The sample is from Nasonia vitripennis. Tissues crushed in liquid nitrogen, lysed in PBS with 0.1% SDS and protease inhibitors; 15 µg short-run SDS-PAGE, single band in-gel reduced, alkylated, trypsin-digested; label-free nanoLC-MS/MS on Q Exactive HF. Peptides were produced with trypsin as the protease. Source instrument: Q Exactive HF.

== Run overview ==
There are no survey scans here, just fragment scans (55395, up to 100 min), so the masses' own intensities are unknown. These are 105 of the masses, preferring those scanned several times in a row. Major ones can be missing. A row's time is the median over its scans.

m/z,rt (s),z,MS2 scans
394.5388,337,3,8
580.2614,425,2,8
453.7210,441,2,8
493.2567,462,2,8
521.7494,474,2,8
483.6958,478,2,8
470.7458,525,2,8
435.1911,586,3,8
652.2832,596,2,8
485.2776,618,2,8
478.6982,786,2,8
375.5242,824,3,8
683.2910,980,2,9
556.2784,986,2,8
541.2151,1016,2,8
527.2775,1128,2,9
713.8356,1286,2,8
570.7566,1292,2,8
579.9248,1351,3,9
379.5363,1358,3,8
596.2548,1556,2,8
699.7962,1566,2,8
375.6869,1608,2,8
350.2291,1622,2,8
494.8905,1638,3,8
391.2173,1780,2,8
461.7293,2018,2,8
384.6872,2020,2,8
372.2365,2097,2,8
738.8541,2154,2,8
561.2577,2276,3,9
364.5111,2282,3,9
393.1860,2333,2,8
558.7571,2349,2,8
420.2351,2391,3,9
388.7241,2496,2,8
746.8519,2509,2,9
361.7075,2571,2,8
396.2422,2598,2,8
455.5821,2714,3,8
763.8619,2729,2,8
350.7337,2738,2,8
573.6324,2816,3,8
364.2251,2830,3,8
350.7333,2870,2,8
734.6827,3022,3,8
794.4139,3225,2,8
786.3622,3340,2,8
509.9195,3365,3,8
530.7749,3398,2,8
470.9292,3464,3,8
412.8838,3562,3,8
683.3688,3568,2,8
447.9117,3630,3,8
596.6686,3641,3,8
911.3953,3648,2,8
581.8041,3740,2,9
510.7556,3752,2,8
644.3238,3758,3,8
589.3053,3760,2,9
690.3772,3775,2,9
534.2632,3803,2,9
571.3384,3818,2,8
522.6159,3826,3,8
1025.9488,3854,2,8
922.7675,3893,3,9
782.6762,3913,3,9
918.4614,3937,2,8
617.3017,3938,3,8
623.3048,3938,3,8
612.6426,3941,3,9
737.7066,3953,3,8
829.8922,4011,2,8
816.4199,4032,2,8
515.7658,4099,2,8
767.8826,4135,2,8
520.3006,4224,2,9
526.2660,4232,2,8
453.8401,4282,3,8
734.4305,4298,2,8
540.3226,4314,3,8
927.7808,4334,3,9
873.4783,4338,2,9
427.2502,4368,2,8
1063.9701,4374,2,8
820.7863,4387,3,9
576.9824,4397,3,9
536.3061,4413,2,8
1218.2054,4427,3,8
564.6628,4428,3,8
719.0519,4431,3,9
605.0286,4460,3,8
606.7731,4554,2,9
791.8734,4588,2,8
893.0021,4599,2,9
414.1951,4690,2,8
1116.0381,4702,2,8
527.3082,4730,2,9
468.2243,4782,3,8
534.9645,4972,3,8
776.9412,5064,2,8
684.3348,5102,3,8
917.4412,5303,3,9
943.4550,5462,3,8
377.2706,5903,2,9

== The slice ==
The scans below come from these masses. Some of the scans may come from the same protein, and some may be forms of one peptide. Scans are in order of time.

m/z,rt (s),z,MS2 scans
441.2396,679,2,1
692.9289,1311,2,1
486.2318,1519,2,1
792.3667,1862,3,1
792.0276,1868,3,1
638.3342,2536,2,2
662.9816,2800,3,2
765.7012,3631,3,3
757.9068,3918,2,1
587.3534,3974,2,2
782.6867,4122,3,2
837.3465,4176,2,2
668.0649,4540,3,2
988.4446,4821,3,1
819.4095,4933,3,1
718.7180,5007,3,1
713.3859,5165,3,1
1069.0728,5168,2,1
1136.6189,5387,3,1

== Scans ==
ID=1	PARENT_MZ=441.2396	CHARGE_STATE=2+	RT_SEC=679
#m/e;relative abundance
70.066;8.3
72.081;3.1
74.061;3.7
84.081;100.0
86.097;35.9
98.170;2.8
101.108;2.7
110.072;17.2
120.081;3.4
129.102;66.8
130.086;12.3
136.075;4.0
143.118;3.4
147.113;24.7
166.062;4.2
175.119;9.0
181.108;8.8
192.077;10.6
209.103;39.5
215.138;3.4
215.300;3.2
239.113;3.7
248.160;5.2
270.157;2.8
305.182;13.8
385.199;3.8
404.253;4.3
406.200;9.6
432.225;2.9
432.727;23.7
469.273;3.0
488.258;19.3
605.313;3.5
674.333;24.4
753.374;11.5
Explained peaks:
72.081	imm(V)
74.061	imm(T)
84.081	imm(K-NH3)
101.108	a1
120.081	imm(F)
129.102	y1-H2O
130.086	y1-NH3
147.113	y1
248.160	y2
305.182	y3
404.253	y4
432.727	prec-NH3++
753.374	y7
Sequence: KSDFVGTK
Posterior probability: 0.99

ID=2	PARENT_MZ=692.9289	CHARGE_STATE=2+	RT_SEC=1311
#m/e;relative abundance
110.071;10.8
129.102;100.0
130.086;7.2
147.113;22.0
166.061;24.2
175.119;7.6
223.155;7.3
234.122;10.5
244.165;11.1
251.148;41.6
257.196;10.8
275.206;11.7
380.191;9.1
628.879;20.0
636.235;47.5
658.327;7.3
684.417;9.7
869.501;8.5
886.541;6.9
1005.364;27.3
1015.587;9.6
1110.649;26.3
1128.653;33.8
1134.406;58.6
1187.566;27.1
Explained peaks: -
Sequence: unidentified

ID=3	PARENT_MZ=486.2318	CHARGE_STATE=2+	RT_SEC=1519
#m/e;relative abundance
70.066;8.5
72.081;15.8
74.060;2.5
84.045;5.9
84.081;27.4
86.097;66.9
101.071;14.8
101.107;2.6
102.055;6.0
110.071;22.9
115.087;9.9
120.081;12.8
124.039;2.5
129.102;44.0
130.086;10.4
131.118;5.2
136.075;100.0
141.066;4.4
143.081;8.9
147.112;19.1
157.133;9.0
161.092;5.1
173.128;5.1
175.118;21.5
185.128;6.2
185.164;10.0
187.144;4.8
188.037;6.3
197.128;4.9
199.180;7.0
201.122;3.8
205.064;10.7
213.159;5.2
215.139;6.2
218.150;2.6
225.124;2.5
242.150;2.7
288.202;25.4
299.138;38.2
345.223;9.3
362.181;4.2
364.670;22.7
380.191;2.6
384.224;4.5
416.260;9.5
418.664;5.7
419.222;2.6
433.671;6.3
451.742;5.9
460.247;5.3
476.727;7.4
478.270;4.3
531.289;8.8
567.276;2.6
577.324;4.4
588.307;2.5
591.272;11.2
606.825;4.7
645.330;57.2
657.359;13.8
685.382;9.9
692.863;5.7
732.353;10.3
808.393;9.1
Explained peaks:
72.081	imm(V)
84.045	imm(Q-NH3)
101.071	imm(Q)
136.075	imm(Y)
175.118	y1
299.138	a2
345.223	y3
460.247	y4
588.307	y5
645.330	y6
808.393	y7
Sequence: YYGQDAVR
Posterior probability: 0.99

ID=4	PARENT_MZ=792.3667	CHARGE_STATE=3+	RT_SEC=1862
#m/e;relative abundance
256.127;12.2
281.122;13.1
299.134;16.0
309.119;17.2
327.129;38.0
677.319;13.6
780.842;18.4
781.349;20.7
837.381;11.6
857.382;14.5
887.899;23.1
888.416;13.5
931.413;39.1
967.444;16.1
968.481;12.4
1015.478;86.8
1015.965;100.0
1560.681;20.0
Explained peaks:
256.127	internal GTP
327.129	b4-H2O
780.842	y14++
781.349	y14++ 13C
837.381	y15++
887.899	y16++
931.413	y17++
968.481	y8
1015.478	y19++
1560.681	y14
Sequence: EGGTPASTISSSEDSSVNHQVER isolated at M+1
Posterior probability: 0.90

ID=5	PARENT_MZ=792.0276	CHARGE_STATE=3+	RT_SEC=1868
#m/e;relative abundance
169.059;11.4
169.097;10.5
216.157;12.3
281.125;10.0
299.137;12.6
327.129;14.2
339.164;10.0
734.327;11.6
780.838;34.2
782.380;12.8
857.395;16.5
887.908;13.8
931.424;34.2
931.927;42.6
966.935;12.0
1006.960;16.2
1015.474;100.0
Explained peaks:
169.059	b2-H2O
169.097	internal PA
327.129	b4-H2O
780.838	y14++
782.380	y6
887.908	y16++
931.424	y17++
931.927	y17++ 13C
966.935	y18++
1006.960	y19-NH3++
1015.474	y19++
Sequence: EGGTPASTISSSEDSSVNHQVER
Posterior probability: 0.90

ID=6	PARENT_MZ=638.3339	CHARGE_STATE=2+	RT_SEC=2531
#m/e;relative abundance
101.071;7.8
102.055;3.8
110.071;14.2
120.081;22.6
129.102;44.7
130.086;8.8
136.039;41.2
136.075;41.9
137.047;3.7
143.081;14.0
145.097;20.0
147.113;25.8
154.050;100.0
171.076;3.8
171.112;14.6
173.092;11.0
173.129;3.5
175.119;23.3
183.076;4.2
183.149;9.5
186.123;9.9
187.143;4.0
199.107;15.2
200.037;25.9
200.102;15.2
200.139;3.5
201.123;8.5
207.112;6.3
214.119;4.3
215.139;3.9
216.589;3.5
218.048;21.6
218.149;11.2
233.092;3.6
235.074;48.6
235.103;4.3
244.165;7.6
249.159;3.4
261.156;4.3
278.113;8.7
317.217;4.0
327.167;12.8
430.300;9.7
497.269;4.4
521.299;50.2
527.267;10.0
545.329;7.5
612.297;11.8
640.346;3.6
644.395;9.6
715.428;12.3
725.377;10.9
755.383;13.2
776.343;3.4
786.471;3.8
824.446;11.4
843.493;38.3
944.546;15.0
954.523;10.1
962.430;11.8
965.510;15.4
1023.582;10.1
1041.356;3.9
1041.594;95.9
Explained peaks:
129.102	y1-H2O
130.086	y1-NH3
147.113	y1
171.076	b2-CH4SO
200.102	internal GAA
200.139	y2-H2O
201.123	y2-NH3
218.149	y2
235.074	b2
317.217	y3
327.167	internal PTGA
430.300	y4
497.269	internal PTGAAV
521.299	y11++
545.329	y5
644.395	y6
715.428	y7
786.471	y8
843.493	y9
944.546	y10
1023.582	y11-H2O
1041.594	y11
Sequence: SM(+15.99)PTGAAVDLVAK
Posterior probability: 0.99

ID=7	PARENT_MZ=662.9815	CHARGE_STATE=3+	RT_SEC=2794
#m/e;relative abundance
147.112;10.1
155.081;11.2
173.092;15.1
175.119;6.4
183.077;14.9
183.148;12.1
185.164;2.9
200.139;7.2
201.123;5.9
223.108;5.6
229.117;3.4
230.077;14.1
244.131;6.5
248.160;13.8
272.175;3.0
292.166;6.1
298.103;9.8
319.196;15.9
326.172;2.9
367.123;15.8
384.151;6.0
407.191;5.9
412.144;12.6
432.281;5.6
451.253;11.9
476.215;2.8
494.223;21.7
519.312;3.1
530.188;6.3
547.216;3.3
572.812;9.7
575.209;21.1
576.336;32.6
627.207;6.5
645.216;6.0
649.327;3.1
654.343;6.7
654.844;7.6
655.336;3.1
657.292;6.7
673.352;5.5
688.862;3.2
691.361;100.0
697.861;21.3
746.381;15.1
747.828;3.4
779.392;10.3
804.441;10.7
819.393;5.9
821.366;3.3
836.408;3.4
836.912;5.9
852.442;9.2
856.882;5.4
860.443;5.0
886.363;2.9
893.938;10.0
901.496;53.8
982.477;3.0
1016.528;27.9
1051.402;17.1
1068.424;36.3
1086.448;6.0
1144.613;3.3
Explained peaks:
147.112	y1
173.092	a2
183.077	b2-H2O
201.123	internal SI
229.117	internal ID
230.077	internal DN
244.131	internal KD
248.160	y2
292.166	internal YK
298.103	b3-H2O
319.196	y3
326.172	internal DPI
407.191	internal YKD
412.144	b4-H2O
432.281	y4
451.253	y9++
494.223	internal SYKD
519.312	y5
572.812	y11++
575.209	b5-H2O
576.336	y6
654.343	y12++
654.844	y12++ 13C
673.352	y7-H2O
688.862	y13-H2O++
691.361	y7
697.861	y13++
779.392	y14++
804.441	y8
836.408	y15++
836.912	y15++ 13C
901.496	y9
1016.528	y10
1068.424	b9-H2O
1086.448	b9
1144.613	y11
Sequence: EADNYSYKDPIDGSIATK
Posterior probability: 0.99

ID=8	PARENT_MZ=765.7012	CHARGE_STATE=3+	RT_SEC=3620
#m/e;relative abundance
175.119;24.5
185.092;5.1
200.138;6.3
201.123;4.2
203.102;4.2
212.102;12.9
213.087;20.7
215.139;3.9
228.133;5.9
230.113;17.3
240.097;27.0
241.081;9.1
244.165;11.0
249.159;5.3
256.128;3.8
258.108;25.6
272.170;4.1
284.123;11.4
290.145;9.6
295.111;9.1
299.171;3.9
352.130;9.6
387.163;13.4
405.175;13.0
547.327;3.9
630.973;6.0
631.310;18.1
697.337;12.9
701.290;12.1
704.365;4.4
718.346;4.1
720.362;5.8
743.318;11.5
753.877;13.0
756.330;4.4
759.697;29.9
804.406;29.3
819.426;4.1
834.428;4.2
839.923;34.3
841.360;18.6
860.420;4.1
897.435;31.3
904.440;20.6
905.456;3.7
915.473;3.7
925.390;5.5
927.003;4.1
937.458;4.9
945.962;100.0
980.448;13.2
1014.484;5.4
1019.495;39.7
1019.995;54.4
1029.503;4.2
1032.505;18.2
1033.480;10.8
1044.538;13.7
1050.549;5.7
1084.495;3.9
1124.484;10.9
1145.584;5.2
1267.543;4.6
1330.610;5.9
Explained peaks:
175.119	y1
185.092	internal PD-CO
213.087	internal PD
215.139	internal TI
230.113	a2
240.097	b2-H2O
241.081	b2-NH3
258.108	b2
284.123	internal PDA
290.145	y2
387.163	b3-H2O
405.175	b3
630.973	y17+++
697.337	y12++
753.877	y13++
759.697	prec-H2O+++
804.406	y14++
839.923	y15++
841.360	y7
897.435	y16++
937.458	y17-NH3++
945.962	y17++
1019.495	y18++
1019.995	y18++ 13C
1124.484	y10
Sequence: QEFPDATIIRPADTYGTEDR
Posterior probability: 0.98

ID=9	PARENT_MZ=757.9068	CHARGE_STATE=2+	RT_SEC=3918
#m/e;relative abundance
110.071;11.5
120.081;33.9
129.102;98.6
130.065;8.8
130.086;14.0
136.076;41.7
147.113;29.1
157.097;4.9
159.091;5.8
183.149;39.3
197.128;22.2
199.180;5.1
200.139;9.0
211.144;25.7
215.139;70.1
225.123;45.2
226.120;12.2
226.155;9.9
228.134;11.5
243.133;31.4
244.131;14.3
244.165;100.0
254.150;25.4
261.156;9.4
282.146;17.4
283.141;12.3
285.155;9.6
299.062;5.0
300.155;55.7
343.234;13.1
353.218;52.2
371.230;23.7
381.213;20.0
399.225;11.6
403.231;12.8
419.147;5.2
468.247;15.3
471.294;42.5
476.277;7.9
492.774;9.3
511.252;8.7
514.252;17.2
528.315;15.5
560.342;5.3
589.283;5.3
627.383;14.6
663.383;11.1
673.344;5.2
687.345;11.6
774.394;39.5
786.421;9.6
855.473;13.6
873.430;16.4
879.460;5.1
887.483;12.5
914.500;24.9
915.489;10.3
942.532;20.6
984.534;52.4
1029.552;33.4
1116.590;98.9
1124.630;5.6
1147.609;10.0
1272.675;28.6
Explained peaks:
129.102	y1-H2O
130.086	y1-NH3
147.113	y1
157.097	internal GV
197.128	internal VP
215.139	a2
225.123	b2-H2O
226.120	internal GVS-H2O
226.155	y2-H2O
243.133	b2
244.131	internal GVS
244.165	y2
282.146	b3-H2O
285.155	internal VNA
300.155	b3
343.234	y3
371.230	a4
381.213	b4-H2O
399.225	b4
468.247	b5-H2O
528.315	y5
627.383	y6
942.532	y9
1029.552	y10
1116.590	y11
1272.675	y13
Sequence: ELGVSSSDLVNAVPK
Posterior probability: 0.99

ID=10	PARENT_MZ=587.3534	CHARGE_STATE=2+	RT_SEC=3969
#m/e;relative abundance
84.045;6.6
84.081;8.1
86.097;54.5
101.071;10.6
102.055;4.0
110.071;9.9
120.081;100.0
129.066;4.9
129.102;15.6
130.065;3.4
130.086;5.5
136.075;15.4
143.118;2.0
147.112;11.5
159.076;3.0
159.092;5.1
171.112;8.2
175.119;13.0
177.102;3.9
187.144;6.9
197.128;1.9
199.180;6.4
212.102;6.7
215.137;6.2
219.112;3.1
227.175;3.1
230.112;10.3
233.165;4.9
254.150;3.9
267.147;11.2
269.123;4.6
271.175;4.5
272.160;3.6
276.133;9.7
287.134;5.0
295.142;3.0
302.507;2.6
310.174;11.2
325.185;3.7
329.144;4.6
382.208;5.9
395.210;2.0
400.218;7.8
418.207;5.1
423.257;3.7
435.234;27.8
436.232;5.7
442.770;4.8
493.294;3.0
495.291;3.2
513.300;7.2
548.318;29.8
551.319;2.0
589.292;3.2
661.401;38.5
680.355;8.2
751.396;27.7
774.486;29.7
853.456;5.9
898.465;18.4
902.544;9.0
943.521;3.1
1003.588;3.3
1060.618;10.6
Explained peaks:
84.045	imm(Q-NH3)
86.097	imm(L/I)
101.071	imm(Q)
136.075	imm(Y)
143.118	a2
159.076	internal GT
171.112	b2
175.119	y1
199.180	internal LI-CO
212.102	internal TQ-H2O
227.175	internal LI
230.112	internal TQ
254.150	b3-H2O
269.123	internal GTQ-H2O
272.160	b3
287.134	internal GTQ
382.208	b4-H2O
400.218	b4
418.207	y3-NH3
435.234	y3
493.294	y8-H2O++
495.291	b5-H2O
513.300	b5
548.318	y4
661.401	y5
774.486	y6
902.544	y7
1003.588	y8
1060.618	y9
Sequence: IGTQLILPYR
Posterior probability: 0.99
Another precursor seems to contribute: AGFFAEQLYK/2 at m/z 587.30, with b2 129.066, y1 147.112, b3 276.133, y2 310.174, y3 423.257, y4 551.319, y5 680.355, y6 751.396, y7 898.465

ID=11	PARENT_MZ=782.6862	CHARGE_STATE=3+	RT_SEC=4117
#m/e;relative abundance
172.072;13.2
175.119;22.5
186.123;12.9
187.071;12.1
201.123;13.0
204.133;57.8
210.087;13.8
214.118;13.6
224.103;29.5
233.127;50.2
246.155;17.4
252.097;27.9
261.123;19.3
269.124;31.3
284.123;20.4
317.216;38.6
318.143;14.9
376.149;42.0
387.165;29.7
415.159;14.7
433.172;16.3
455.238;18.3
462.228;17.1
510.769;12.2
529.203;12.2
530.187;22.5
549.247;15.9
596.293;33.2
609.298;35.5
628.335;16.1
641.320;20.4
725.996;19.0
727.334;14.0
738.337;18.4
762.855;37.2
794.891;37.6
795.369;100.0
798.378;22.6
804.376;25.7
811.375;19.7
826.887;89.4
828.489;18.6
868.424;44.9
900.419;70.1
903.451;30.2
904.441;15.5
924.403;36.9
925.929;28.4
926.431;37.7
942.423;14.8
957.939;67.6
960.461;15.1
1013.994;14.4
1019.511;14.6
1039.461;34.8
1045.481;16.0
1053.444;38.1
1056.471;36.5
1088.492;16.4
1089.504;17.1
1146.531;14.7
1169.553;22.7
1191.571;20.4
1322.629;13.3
Explained peaks:
172.072	b2
186.123	y2-H2O
204.133	y2
252.097	b3-NH3
269.124	b3
317.216	y3
318.143	internal GPY
376.149	internal PYD
415.159	b4-NH3
433.172	internal GPYD
529.203	b5-H2O
530.187	b5-NH3
596.293	y11++
727.334	y13++
762.855	y14++
794.891	y16-CH4SO++
798.378	y15++
826.887	y16++
868.424	y17-CH4SO++
900.419	y17++
925.929	y18-CH4SO++
926.431	y18-CH4SO++ 13C
957.939	y18++
1019.511	y9
1039.461	y19++
1191.571	y11
Sequence: NGPYDFGAAFDGDGDRNM(+15.99)IIGK
Posterior probability: 0.99
Another precursor seems to contribute: AFVHWYVGEGM(+15.99)EEGEFSEAR/3 at m/z 782.67, with y1 175.119, y2 246.155, b4 455.238, y4 462.228, y5 609.298, b5 641.320, y6 738.337, b6 804.376, b7 903.451, y8 924.403, y9 1053.444, b9 1089.504, b10 1146.531

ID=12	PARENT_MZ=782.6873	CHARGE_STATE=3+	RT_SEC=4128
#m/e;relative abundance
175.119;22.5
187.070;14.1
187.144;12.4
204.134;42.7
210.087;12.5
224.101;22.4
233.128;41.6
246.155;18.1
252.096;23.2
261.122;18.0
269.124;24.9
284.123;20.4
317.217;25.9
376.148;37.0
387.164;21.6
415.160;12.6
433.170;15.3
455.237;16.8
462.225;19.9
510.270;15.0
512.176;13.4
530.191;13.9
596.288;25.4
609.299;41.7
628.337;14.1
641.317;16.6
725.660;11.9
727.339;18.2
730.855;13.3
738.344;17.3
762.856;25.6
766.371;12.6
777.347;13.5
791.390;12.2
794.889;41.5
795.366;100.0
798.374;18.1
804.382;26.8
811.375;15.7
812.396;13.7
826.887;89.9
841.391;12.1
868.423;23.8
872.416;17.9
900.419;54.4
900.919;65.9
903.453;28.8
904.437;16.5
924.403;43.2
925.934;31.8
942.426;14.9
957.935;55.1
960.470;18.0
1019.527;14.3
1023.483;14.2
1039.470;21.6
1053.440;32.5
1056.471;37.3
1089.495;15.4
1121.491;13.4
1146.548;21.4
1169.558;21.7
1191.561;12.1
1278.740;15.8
The same precursor as scan 11 and at about the same time. Shared peaks include that scan's y11++, y13++, y14++, y15++, y16++, y17++, y18++ and y19++.
Explained peaks:
204.134	y2
252.096	b3-NH3
269.124	b3
317.217	y3
376.148	internal PYD
415.160	b4-NH3
433.170	internal GPYD
510.270	y9++
530.191	b5-NH3
596.288	y11++
725.660	y20+++
727.339	y13++
730.855	y14-CH4SO++
762.856	y14++
766.371	y15-CH4SO++
794.889	y16-CH4SO++
798.374	y15++
826.887	y16++
868.423	y17-CH4SO++
900.419	y17++
900.919	y17++ 13C
925.934	y18-CH4SO++
957.935	y18++
1019.527	y9
1039.470	y19++
Sequence: NGPYDFGAAFDGDGDRNM(+15.99)IIGK
Posterior probability: 0.99
Another precursor seems to contribute: AFVHWYVGEGM(+15.99)EEGEFSEAR/3 at m/z 782.67, with y1 175.119, y2 246.155, b4 455.237, y5 609.299, b5 641.317, y6 738.344, y7 795.366, b6 804.382, b7 903.453, y8 924.403, b8 960.470, y9 1053.440

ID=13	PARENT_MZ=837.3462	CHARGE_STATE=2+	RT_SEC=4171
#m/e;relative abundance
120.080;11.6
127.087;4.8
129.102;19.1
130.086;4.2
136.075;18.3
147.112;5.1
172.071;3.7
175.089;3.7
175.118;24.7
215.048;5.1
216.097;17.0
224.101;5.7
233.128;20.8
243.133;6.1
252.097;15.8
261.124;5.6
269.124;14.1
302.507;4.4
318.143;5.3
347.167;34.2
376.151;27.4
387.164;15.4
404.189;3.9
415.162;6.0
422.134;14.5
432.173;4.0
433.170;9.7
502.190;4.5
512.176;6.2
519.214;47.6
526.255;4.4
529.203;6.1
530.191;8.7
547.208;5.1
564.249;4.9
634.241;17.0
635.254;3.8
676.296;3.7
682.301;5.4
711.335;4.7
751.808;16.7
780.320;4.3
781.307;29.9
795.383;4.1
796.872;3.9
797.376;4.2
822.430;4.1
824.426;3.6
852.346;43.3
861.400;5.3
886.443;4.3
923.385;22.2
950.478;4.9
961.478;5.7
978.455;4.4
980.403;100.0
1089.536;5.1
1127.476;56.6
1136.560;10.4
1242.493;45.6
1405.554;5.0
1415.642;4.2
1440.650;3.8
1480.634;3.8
Compared with scan 11, this peptide measures about 672.36 Da lighter. Recurring here: scan 11's b2 and b3. Moved by the same mass: scan 11's y11 to 519.214 (y5 here).
Explained peaks:
120.080	imm(F)
136.075	imm(Y)
172.071	b2
175.118	y1
233.128	internal PY-CO
252.097	b3-NH3
261.124	internal PY
269.124	b3
318.143	internal GPY
347.167	y3
376.151	internal PYD
415.162	b4-NH3
433.170	internal GPYD
502.190	y5-NH3
519.214	y5
529.203	b5-H2O
530.191	b5-NH3
547.208	b5
634.241	y6
751.808	y14++
780.320	y15++
781.307	y7
852.346	y8
923.385	y9
980.403	y10
1127.476	y11
1242.493	y12
1405.554	y13
Sequence: NGPYDFGAAFDGDGDR
Posterior probability: 0.99
Another precursor seems to contribute: SQTDLELEIENM(+15.99)GAHLNAYTSR/3 at m/z 836.73, with b2 216.097, b4 432.173, y6 711.335, y7 824.426, y8 961.478, y10 1089.536

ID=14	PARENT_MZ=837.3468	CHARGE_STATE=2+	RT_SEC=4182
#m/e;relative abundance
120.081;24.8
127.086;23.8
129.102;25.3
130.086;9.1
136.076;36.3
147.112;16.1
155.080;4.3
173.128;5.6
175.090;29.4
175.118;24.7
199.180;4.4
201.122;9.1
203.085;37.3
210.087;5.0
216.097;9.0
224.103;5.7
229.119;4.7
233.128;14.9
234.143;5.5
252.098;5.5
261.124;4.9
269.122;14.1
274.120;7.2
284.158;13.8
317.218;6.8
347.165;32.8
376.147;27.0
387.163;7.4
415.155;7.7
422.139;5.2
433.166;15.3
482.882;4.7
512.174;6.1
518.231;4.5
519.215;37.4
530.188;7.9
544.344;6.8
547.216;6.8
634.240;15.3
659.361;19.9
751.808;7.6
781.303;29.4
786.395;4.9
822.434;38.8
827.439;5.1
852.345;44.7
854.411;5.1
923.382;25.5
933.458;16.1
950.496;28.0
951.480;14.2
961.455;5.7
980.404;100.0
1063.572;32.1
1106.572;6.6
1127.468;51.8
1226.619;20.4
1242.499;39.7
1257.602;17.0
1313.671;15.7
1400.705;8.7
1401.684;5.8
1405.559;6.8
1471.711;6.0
The same precursor as scan 13 and at about the same time. Recurring here: that scan's y7, y8, y9, y10, y11, y12, y13 and y14++.
Explained peaks:
120.081	imm(F)
127.086	internal GP-CO
136.076	imm(Y)
155.080	internal GP
175.118	y1
233.128	internal PY-CO
252.098	b3-NH3
261.124	internal PY
269.122	b3
347.165	y3
376.147	internal PYD
415.155	b4-NH3
519.215	y5
530.188	b5-NH3
547.216	b5
634.240	y6
751.808	y14++
781.303	y7
852.345	y8
923.382	y9
980.404	y10
1127.468	y11
1242.499	y12
1405.559	y13
Sequence: NGPYDFGAAFDGDGDR
Posterior probability: 0.99
Another precursor seems to contribute: AMASSYLQYDNLGIK/2 at m/z 837.42, with y1 147.112, b2 203.085, b3 274.120, y3 317.218, y5 544.344, y7 822.434, y8 950.496, y9 1063.572, y11 1313.671, y12 1400.705

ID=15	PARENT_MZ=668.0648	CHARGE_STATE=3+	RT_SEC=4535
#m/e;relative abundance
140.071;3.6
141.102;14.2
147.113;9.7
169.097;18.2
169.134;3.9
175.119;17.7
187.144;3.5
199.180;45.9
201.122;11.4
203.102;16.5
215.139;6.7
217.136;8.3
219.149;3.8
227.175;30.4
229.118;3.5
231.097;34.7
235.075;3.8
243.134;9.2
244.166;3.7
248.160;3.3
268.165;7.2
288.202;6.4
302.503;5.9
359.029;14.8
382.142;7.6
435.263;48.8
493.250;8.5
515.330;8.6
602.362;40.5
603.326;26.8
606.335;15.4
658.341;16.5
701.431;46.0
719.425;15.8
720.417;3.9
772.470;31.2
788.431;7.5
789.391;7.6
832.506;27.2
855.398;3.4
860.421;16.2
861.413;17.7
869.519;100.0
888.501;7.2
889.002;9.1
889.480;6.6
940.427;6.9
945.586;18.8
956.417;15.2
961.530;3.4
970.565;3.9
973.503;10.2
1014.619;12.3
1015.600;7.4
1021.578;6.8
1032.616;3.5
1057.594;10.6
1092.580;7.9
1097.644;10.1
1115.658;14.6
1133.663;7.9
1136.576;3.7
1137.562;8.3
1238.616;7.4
Explained peaks:
141.102	internal PA-CO
169.097	internal PA
175.119	y1
199.180	a2
201.122	internal LS
227.175	b2
268.165	internal PAV
288.202	y2
435.263	y8++
515.330	y4
602.362	y5
701.431	y6
719.425	b7
772.470	y7
832.506	b8
869.519	y8
888.501	y17++
889.002	y17++ 13C
945.586	b9
970.565	y9
1014.619	b10-H2O
1015.600	b10-NH3
1032.616	b10
1057.594	y10
1115.658	b11-H2O
1133.663	b11
Sequence: LLIGQHGILSTPAVSNIIR
Posterior probability: 0.99

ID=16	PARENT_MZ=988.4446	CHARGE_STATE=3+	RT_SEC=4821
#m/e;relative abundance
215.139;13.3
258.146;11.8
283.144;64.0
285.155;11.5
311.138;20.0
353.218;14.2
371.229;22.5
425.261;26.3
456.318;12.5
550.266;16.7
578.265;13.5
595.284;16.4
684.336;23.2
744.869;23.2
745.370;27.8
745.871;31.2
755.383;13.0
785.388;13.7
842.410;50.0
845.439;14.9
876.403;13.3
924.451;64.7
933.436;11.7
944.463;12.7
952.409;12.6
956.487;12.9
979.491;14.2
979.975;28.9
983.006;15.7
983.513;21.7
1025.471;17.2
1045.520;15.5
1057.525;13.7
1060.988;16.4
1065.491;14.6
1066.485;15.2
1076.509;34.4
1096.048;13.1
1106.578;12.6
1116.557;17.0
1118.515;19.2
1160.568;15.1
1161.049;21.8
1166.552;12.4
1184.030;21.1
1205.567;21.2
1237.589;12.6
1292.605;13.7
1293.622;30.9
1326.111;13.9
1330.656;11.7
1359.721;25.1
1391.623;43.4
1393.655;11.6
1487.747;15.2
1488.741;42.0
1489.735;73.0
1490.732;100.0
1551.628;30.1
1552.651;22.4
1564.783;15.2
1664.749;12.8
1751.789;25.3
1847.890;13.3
Explained peaks:
283.144	a2
285.155	internal GNL
311.138	b2
425.261	y3
578.265	b5-NH3
595.284	b5
684.336	y6
785.388	y7
842.410	y8
876.403	y16++
1025.471	y19++
1060.988	y20++
1076.509	y10
1118.515	y21++
1184.030	y22++
1205.567	y11
1326.111	y25++
1391.623	y13
1393.655	b13-NH3
1551.628	y14
1664.749	y15
1751.789	y16
Sequence: YFGNLMDAGQLSLC(+57.02)GEESFGTGSDHIR isolated at M+2
Posterior probability: 0.98

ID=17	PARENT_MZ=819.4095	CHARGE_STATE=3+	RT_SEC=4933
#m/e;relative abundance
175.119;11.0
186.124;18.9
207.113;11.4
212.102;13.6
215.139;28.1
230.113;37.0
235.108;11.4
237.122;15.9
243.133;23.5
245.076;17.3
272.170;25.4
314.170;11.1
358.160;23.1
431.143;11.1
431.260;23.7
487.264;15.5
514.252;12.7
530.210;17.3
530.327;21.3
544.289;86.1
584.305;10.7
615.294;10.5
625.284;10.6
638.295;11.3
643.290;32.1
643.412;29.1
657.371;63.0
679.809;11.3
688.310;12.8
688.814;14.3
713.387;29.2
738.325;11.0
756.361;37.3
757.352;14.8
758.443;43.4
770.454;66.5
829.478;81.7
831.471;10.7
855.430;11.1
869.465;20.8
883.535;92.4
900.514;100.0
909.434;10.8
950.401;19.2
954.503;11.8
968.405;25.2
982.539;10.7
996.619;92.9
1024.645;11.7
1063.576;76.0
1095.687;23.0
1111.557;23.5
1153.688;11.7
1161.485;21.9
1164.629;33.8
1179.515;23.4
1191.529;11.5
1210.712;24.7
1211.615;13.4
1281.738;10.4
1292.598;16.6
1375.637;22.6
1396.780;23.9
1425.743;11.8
Explained peaks:
245.076	b2
431.260	y4
530.327	y5
638.295	b12-NH3++
643.412	y6
688.310	b13-H2O++
688.814	b13-NH3++
738.325	b7-H2O
758.443	y7
829.478	y8
900.514	y9
950.401	b9-H2O
968.405	b9
1063.576	y10
1161.485	b11-H2O
1164.629	y11
1179.515	b11
1292.598	b12
1375.637	b13-H2O
Sequence: EDFGGLHPDPNLTYAADLVNAVK
Posterior probability: 0.99
Another precursor seems to contribute: IEDADVILLIGTNPR/2 at m/z 819.96, with y1 175.119, b2 243.133, y2 272.170, b3 358.160, y4 487.264, b6 643.290, y6 657.371, y7 770.454, b8 869.465, y8 883.535, b9 982.539, y9 996.619, y10 1095.687, y11 1210.712, y13 1396.780

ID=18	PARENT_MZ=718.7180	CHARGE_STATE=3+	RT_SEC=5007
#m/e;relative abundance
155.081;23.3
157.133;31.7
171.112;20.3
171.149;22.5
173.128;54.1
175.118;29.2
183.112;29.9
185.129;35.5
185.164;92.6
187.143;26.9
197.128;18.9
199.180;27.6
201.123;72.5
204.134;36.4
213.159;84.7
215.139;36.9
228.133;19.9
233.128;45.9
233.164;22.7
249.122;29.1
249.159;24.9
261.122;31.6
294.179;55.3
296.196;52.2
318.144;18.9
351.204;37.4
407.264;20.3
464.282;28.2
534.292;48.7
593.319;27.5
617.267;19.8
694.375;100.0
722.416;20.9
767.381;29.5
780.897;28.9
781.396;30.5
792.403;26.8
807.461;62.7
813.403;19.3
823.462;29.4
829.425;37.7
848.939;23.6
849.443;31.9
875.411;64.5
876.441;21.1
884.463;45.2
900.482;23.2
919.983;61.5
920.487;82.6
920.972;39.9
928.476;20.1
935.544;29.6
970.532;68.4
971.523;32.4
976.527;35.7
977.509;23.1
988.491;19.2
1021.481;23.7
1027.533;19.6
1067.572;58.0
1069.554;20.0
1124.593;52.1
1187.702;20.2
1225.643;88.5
Explained peaks:
185.164	a2
204.134	y2
213.159	b2
318.144	internal GPY
351.204	y3
464.282	y4
534.292	y9++
593.319	y5
694.375	y6
807.461	y7
813.403	y15-NH3++
829.425	b8
928.476	b9
970.532	y8
1027.533	y19++
1067.572	y9
1124.593	y10
1225.643	y11
Sequence: VLINAM(+15.99)NGVTGPYITEIFGK isolated at M+1
Posterior probability: 0.99

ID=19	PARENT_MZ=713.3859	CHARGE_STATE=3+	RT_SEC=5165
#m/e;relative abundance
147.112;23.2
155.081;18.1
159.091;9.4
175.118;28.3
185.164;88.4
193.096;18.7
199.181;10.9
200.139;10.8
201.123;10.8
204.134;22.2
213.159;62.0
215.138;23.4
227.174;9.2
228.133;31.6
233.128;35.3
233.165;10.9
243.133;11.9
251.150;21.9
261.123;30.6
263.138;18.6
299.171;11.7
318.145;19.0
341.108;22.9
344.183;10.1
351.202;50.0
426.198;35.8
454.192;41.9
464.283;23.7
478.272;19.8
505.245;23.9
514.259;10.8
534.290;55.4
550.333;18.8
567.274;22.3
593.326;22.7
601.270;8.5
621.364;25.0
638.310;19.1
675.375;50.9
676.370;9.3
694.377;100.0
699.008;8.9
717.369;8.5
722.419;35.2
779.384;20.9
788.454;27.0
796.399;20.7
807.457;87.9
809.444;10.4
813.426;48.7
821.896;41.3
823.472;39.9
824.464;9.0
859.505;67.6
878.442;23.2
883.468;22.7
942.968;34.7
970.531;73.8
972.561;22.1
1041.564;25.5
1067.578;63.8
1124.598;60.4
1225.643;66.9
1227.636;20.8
Explained peaks:
147.112	y1
155.081	internal GP
185.164	a2
199.181	internal LI-CO
200.139	internal IN-CO
201.123	internal VT
204.134	y2
213.159	b2
215.138	internal IT
227.174	internal LI
228.133	internal IN
233.128	internal PY-CO
243.133	internal EI
261.123	internal PY
299.171	internal INA
318.145	internal GPY
344.183	internal ITE
351.202	y3
464.283	y4
534.290	y9++
593.326	y5
676.370	y6-H2O
694.377	y6
796.399	b8-NH3
807.457	y7
813.426	b8
970.531	y8
1067.578	y9
1124.598	y10
1225.643	y11
Sequence: VLINAMNGVTGPYITEIFGK isolated at M+1
Posterior probability: 0.99

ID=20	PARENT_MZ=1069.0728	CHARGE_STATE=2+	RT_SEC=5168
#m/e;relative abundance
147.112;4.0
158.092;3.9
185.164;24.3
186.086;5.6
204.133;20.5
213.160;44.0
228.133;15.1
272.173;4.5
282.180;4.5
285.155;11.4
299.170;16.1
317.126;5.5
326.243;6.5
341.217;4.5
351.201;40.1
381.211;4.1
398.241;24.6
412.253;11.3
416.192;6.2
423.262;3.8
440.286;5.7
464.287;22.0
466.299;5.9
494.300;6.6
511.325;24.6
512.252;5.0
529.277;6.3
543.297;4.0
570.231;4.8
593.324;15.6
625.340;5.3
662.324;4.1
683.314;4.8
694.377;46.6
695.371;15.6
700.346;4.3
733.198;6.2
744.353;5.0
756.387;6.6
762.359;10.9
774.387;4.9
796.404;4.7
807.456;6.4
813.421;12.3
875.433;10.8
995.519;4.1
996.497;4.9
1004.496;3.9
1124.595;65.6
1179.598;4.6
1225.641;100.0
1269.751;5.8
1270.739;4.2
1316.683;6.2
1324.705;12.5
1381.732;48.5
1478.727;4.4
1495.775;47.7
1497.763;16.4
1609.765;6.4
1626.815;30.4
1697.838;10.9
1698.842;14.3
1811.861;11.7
Explained peaks:
147.112	y1
158.092	internal NA-CO
185.164	a2
186.086	internal NA
204.133	y2
213.160	b2
228.133	internal IN
299.170	internal INA
317.126	internal NAM
326.243	b3
341.217	internal LIN
351.201	y3
412.253	internal LINA
423.262	b4-NH3
440.286	b4
464.287	y4
494.300	b5-NH3
511.325	b5
593.324	y5
625.340	b6-NH3
694.377	y6
796.404	b8-NH3
807.456	y7
813.421	b8
995.519	b10-H2O
1124.595	y10
1225.641	y11
1324.705	y12
1381.732	y13
1478.727	y14-NH3
1495.775	y14
1609.765	y15-NH3
1626.815	y15
1697.838	y16
1698.842	y16 13C
Sequence: VLINAMNGVTGPYITEIFGK
Posterior probability: 0.99

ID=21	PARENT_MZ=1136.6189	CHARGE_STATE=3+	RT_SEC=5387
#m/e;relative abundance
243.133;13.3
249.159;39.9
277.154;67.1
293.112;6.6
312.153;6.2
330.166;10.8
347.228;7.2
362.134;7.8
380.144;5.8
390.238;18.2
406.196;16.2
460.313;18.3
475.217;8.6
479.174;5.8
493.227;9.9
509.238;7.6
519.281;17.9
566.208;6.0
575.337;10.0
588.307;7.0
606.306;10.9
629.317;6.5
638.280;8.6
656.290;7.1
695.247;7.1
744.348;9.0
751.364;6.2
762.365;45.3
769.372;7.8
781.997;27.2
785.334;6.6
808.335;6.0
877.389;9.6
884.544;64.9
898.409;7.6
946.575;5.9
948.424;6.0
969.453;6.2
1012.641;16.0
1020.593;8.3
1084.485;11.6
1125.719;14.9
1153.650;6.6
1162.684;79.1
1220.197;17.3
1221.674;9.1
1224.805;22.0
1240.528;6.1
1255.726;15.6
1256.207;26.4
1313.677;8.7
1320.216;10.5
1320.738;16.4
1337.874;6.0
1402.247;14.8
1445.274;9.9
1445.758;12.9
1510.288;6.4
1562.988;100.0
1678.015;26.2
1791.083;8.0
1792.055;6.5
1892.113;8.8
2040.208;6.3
Explained peaks:
243.133	internal IE
249.159	a2
277.154	b2
293.112	internal YE
312.153	internal IES-H2O
330.166	internal IES
347.228	y3
362.134	internal ESY-H2O
380.144	internal ESY
390.238	b3
406.196	internal YIE
460.313	y4
479.174	internal YEAD
493.227	internal YIES
519.281	b4
575.337	y5
588.307	b5-H2O
606.306	b5
751.364	b6-H2O
769.372	b6
781.997	y14++
884.544	y8
898.409	b7
946.575	y17++
969.453	b8
1012.641	y9
1084.485	b9
1125.719	y10
1153.650	y21-H2O++
1162.684	y21++
1220.197	y22++
1224.805	y11
1255.726	y23++
1320.216	y24++
1337.874	y12
1445.274	y26++
1562.988	y14
1678.015	y15
1791.083	y16
1892.113	y17
Sequence: LYIESYEADPSTFTLDPQIVLKPLVDISLK
Posterior probability: 0.90

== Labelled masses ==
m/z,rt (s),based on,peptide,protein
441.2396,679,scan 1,KSDFVGTK,"phosphoglucomutase (alpha-D-glucose-1,6-bisphosphate-dependent) (A0A7M7LMW8)"
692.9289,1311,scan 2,unassigned,-
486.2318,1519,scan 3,YYGQDAVR,"phosphoglucomutase (alpha-D-glucose-1,6-bisphosphate-dependent) (A0A7M7LMW8)"
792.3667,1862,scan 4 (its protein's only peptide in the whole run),EGGTPASTISSSEDSSVNHQVER isolated at M+1,CCR4-NOT transcription complex subunit 4 (A0A7M7QME6) (rests on one peptide)
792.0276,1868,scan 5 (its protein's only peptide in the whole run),EGGTPASTISSSEDSSVNHQVER,CCR4-NOT transcription complex subunit 4 (A0A7M7QME6) (rests on one peptide)
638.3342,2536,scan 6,SM(+15.99)PTGAAVDLVAK,"phosphoglucomutase (alpha-D-glucose-1,6-bisphosphate-dependent) (A0A7M7LMW8)"
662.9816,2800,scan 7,EADNYSYKDPIDGSIATK,"phosphoglucomutase (alpha-D-glucose-1,6-bisphosphate-dependent) (A0A7M7LMW8)"
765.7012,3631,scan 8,QEFPDATIIRPADTYGTEDR,"NADH dehydrogenase [ubiquinone] 1 alpha subcomplex subunit 9, mitochondrial (A0A7M6W8F5)"
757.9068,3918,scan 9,ELGVSSSDLVNAVPK,"phosphoglucomutase (alpha-D-glucose-1,6-bisphosphate-dependent) (A0A7M7LMW8)"
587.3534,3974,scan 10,IGTQLILPYR,"NADH dehydrogenase [ubiquinone] 1 alpha subcomplex subunit 9, mitochondrial (A0A7M6W8F5)"
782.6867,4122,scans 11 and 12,NGPYDFGAAFDGDGDRNM(+15.99)IIGK,"phosphoglucomutase (alpha-D-glucose-1,6-bisphosphate-dependent) (A0A7M7LMW8)"
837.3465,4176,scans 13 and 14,NGPYDFGAAFDGDGDR,"phosphoglucomutase (alpha-D-glucose-1,6-bisphosphate-dependent) (A0A7M7LMW8)"
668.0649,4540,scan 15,LLIGQHGILSTPAVSNIIR,"phosphoglucomutase (alpha-D-glucose-1,6-bisphosphate-dependent) (A0A7M7LMW8)"
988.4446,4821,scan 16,YFGNLMDAGQLSLC(+57.02)GEESFGTGSDHIR isolated at M+2,"phosphoglucomutase (alpha-D-glucose-1,6-bisphosphate-dependent) (A0A7M7LMW8)"
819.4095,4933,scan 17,EDFGGLHPDPNLTYAADLVNAVK,"phosphoglucomutase (alpha-D-glucose-1,6-bisphosphate-dependent) (A0A7M7LMW8)"
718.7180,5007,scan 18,VLINAM(+15.99)NGVTGPYITEIFGK isolated at M+1,"phosphoglucomutase (alpha-D-glucose-1,6-bisphosphate-dependent) (A0A7M7LMW8)"
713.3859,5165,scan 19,VLINAMNGVTGPYITEIFGK isolated at M+1,"phosphoglucomutase (alpha-D-glucose-1,6-bisphosphate-dependent) (A0A7M7LMW8)"
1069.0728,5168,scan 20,VLINAMNGVTGPYITEIFGK,"phosphoglucomutase (alpha-D-glucose-1,6-bisphosphate-dependent) (A0A7M7LMW8)"
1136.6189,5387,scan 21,LYIESYEADPSTFTLDPQIVLKPLVDISLK,"phosphoglucomutase (alpha-D-glucose-1,6-bisphosphate-dependent) (A0A7M7LMW8)"

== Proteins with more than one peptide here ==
- Scans 1, 3, 6, 7, 9, 11, 12, 13, 14, 15, 16, 17, 18, 19, 20 and 21: 12 peptides of phosphoglucomutase (alpha-D-glucose-1,6-bisphosphate-dependent) (100124235, A0A7M7LMW8). These scans cover residues 65-72, 86-104, 221-300, 335-347, 362-388, 452-459, 471-488 and 517-546 of its 563 residues.
- Scans 8 and 10: 2 peptides of NADH dehydrogenase [ubiquinone] 1 alpha subcomplex subunit 9, mitochondrial (100117594, A0A7M6W8F5). These scans cover residues 80-89 and 204-223 of its 407 residues.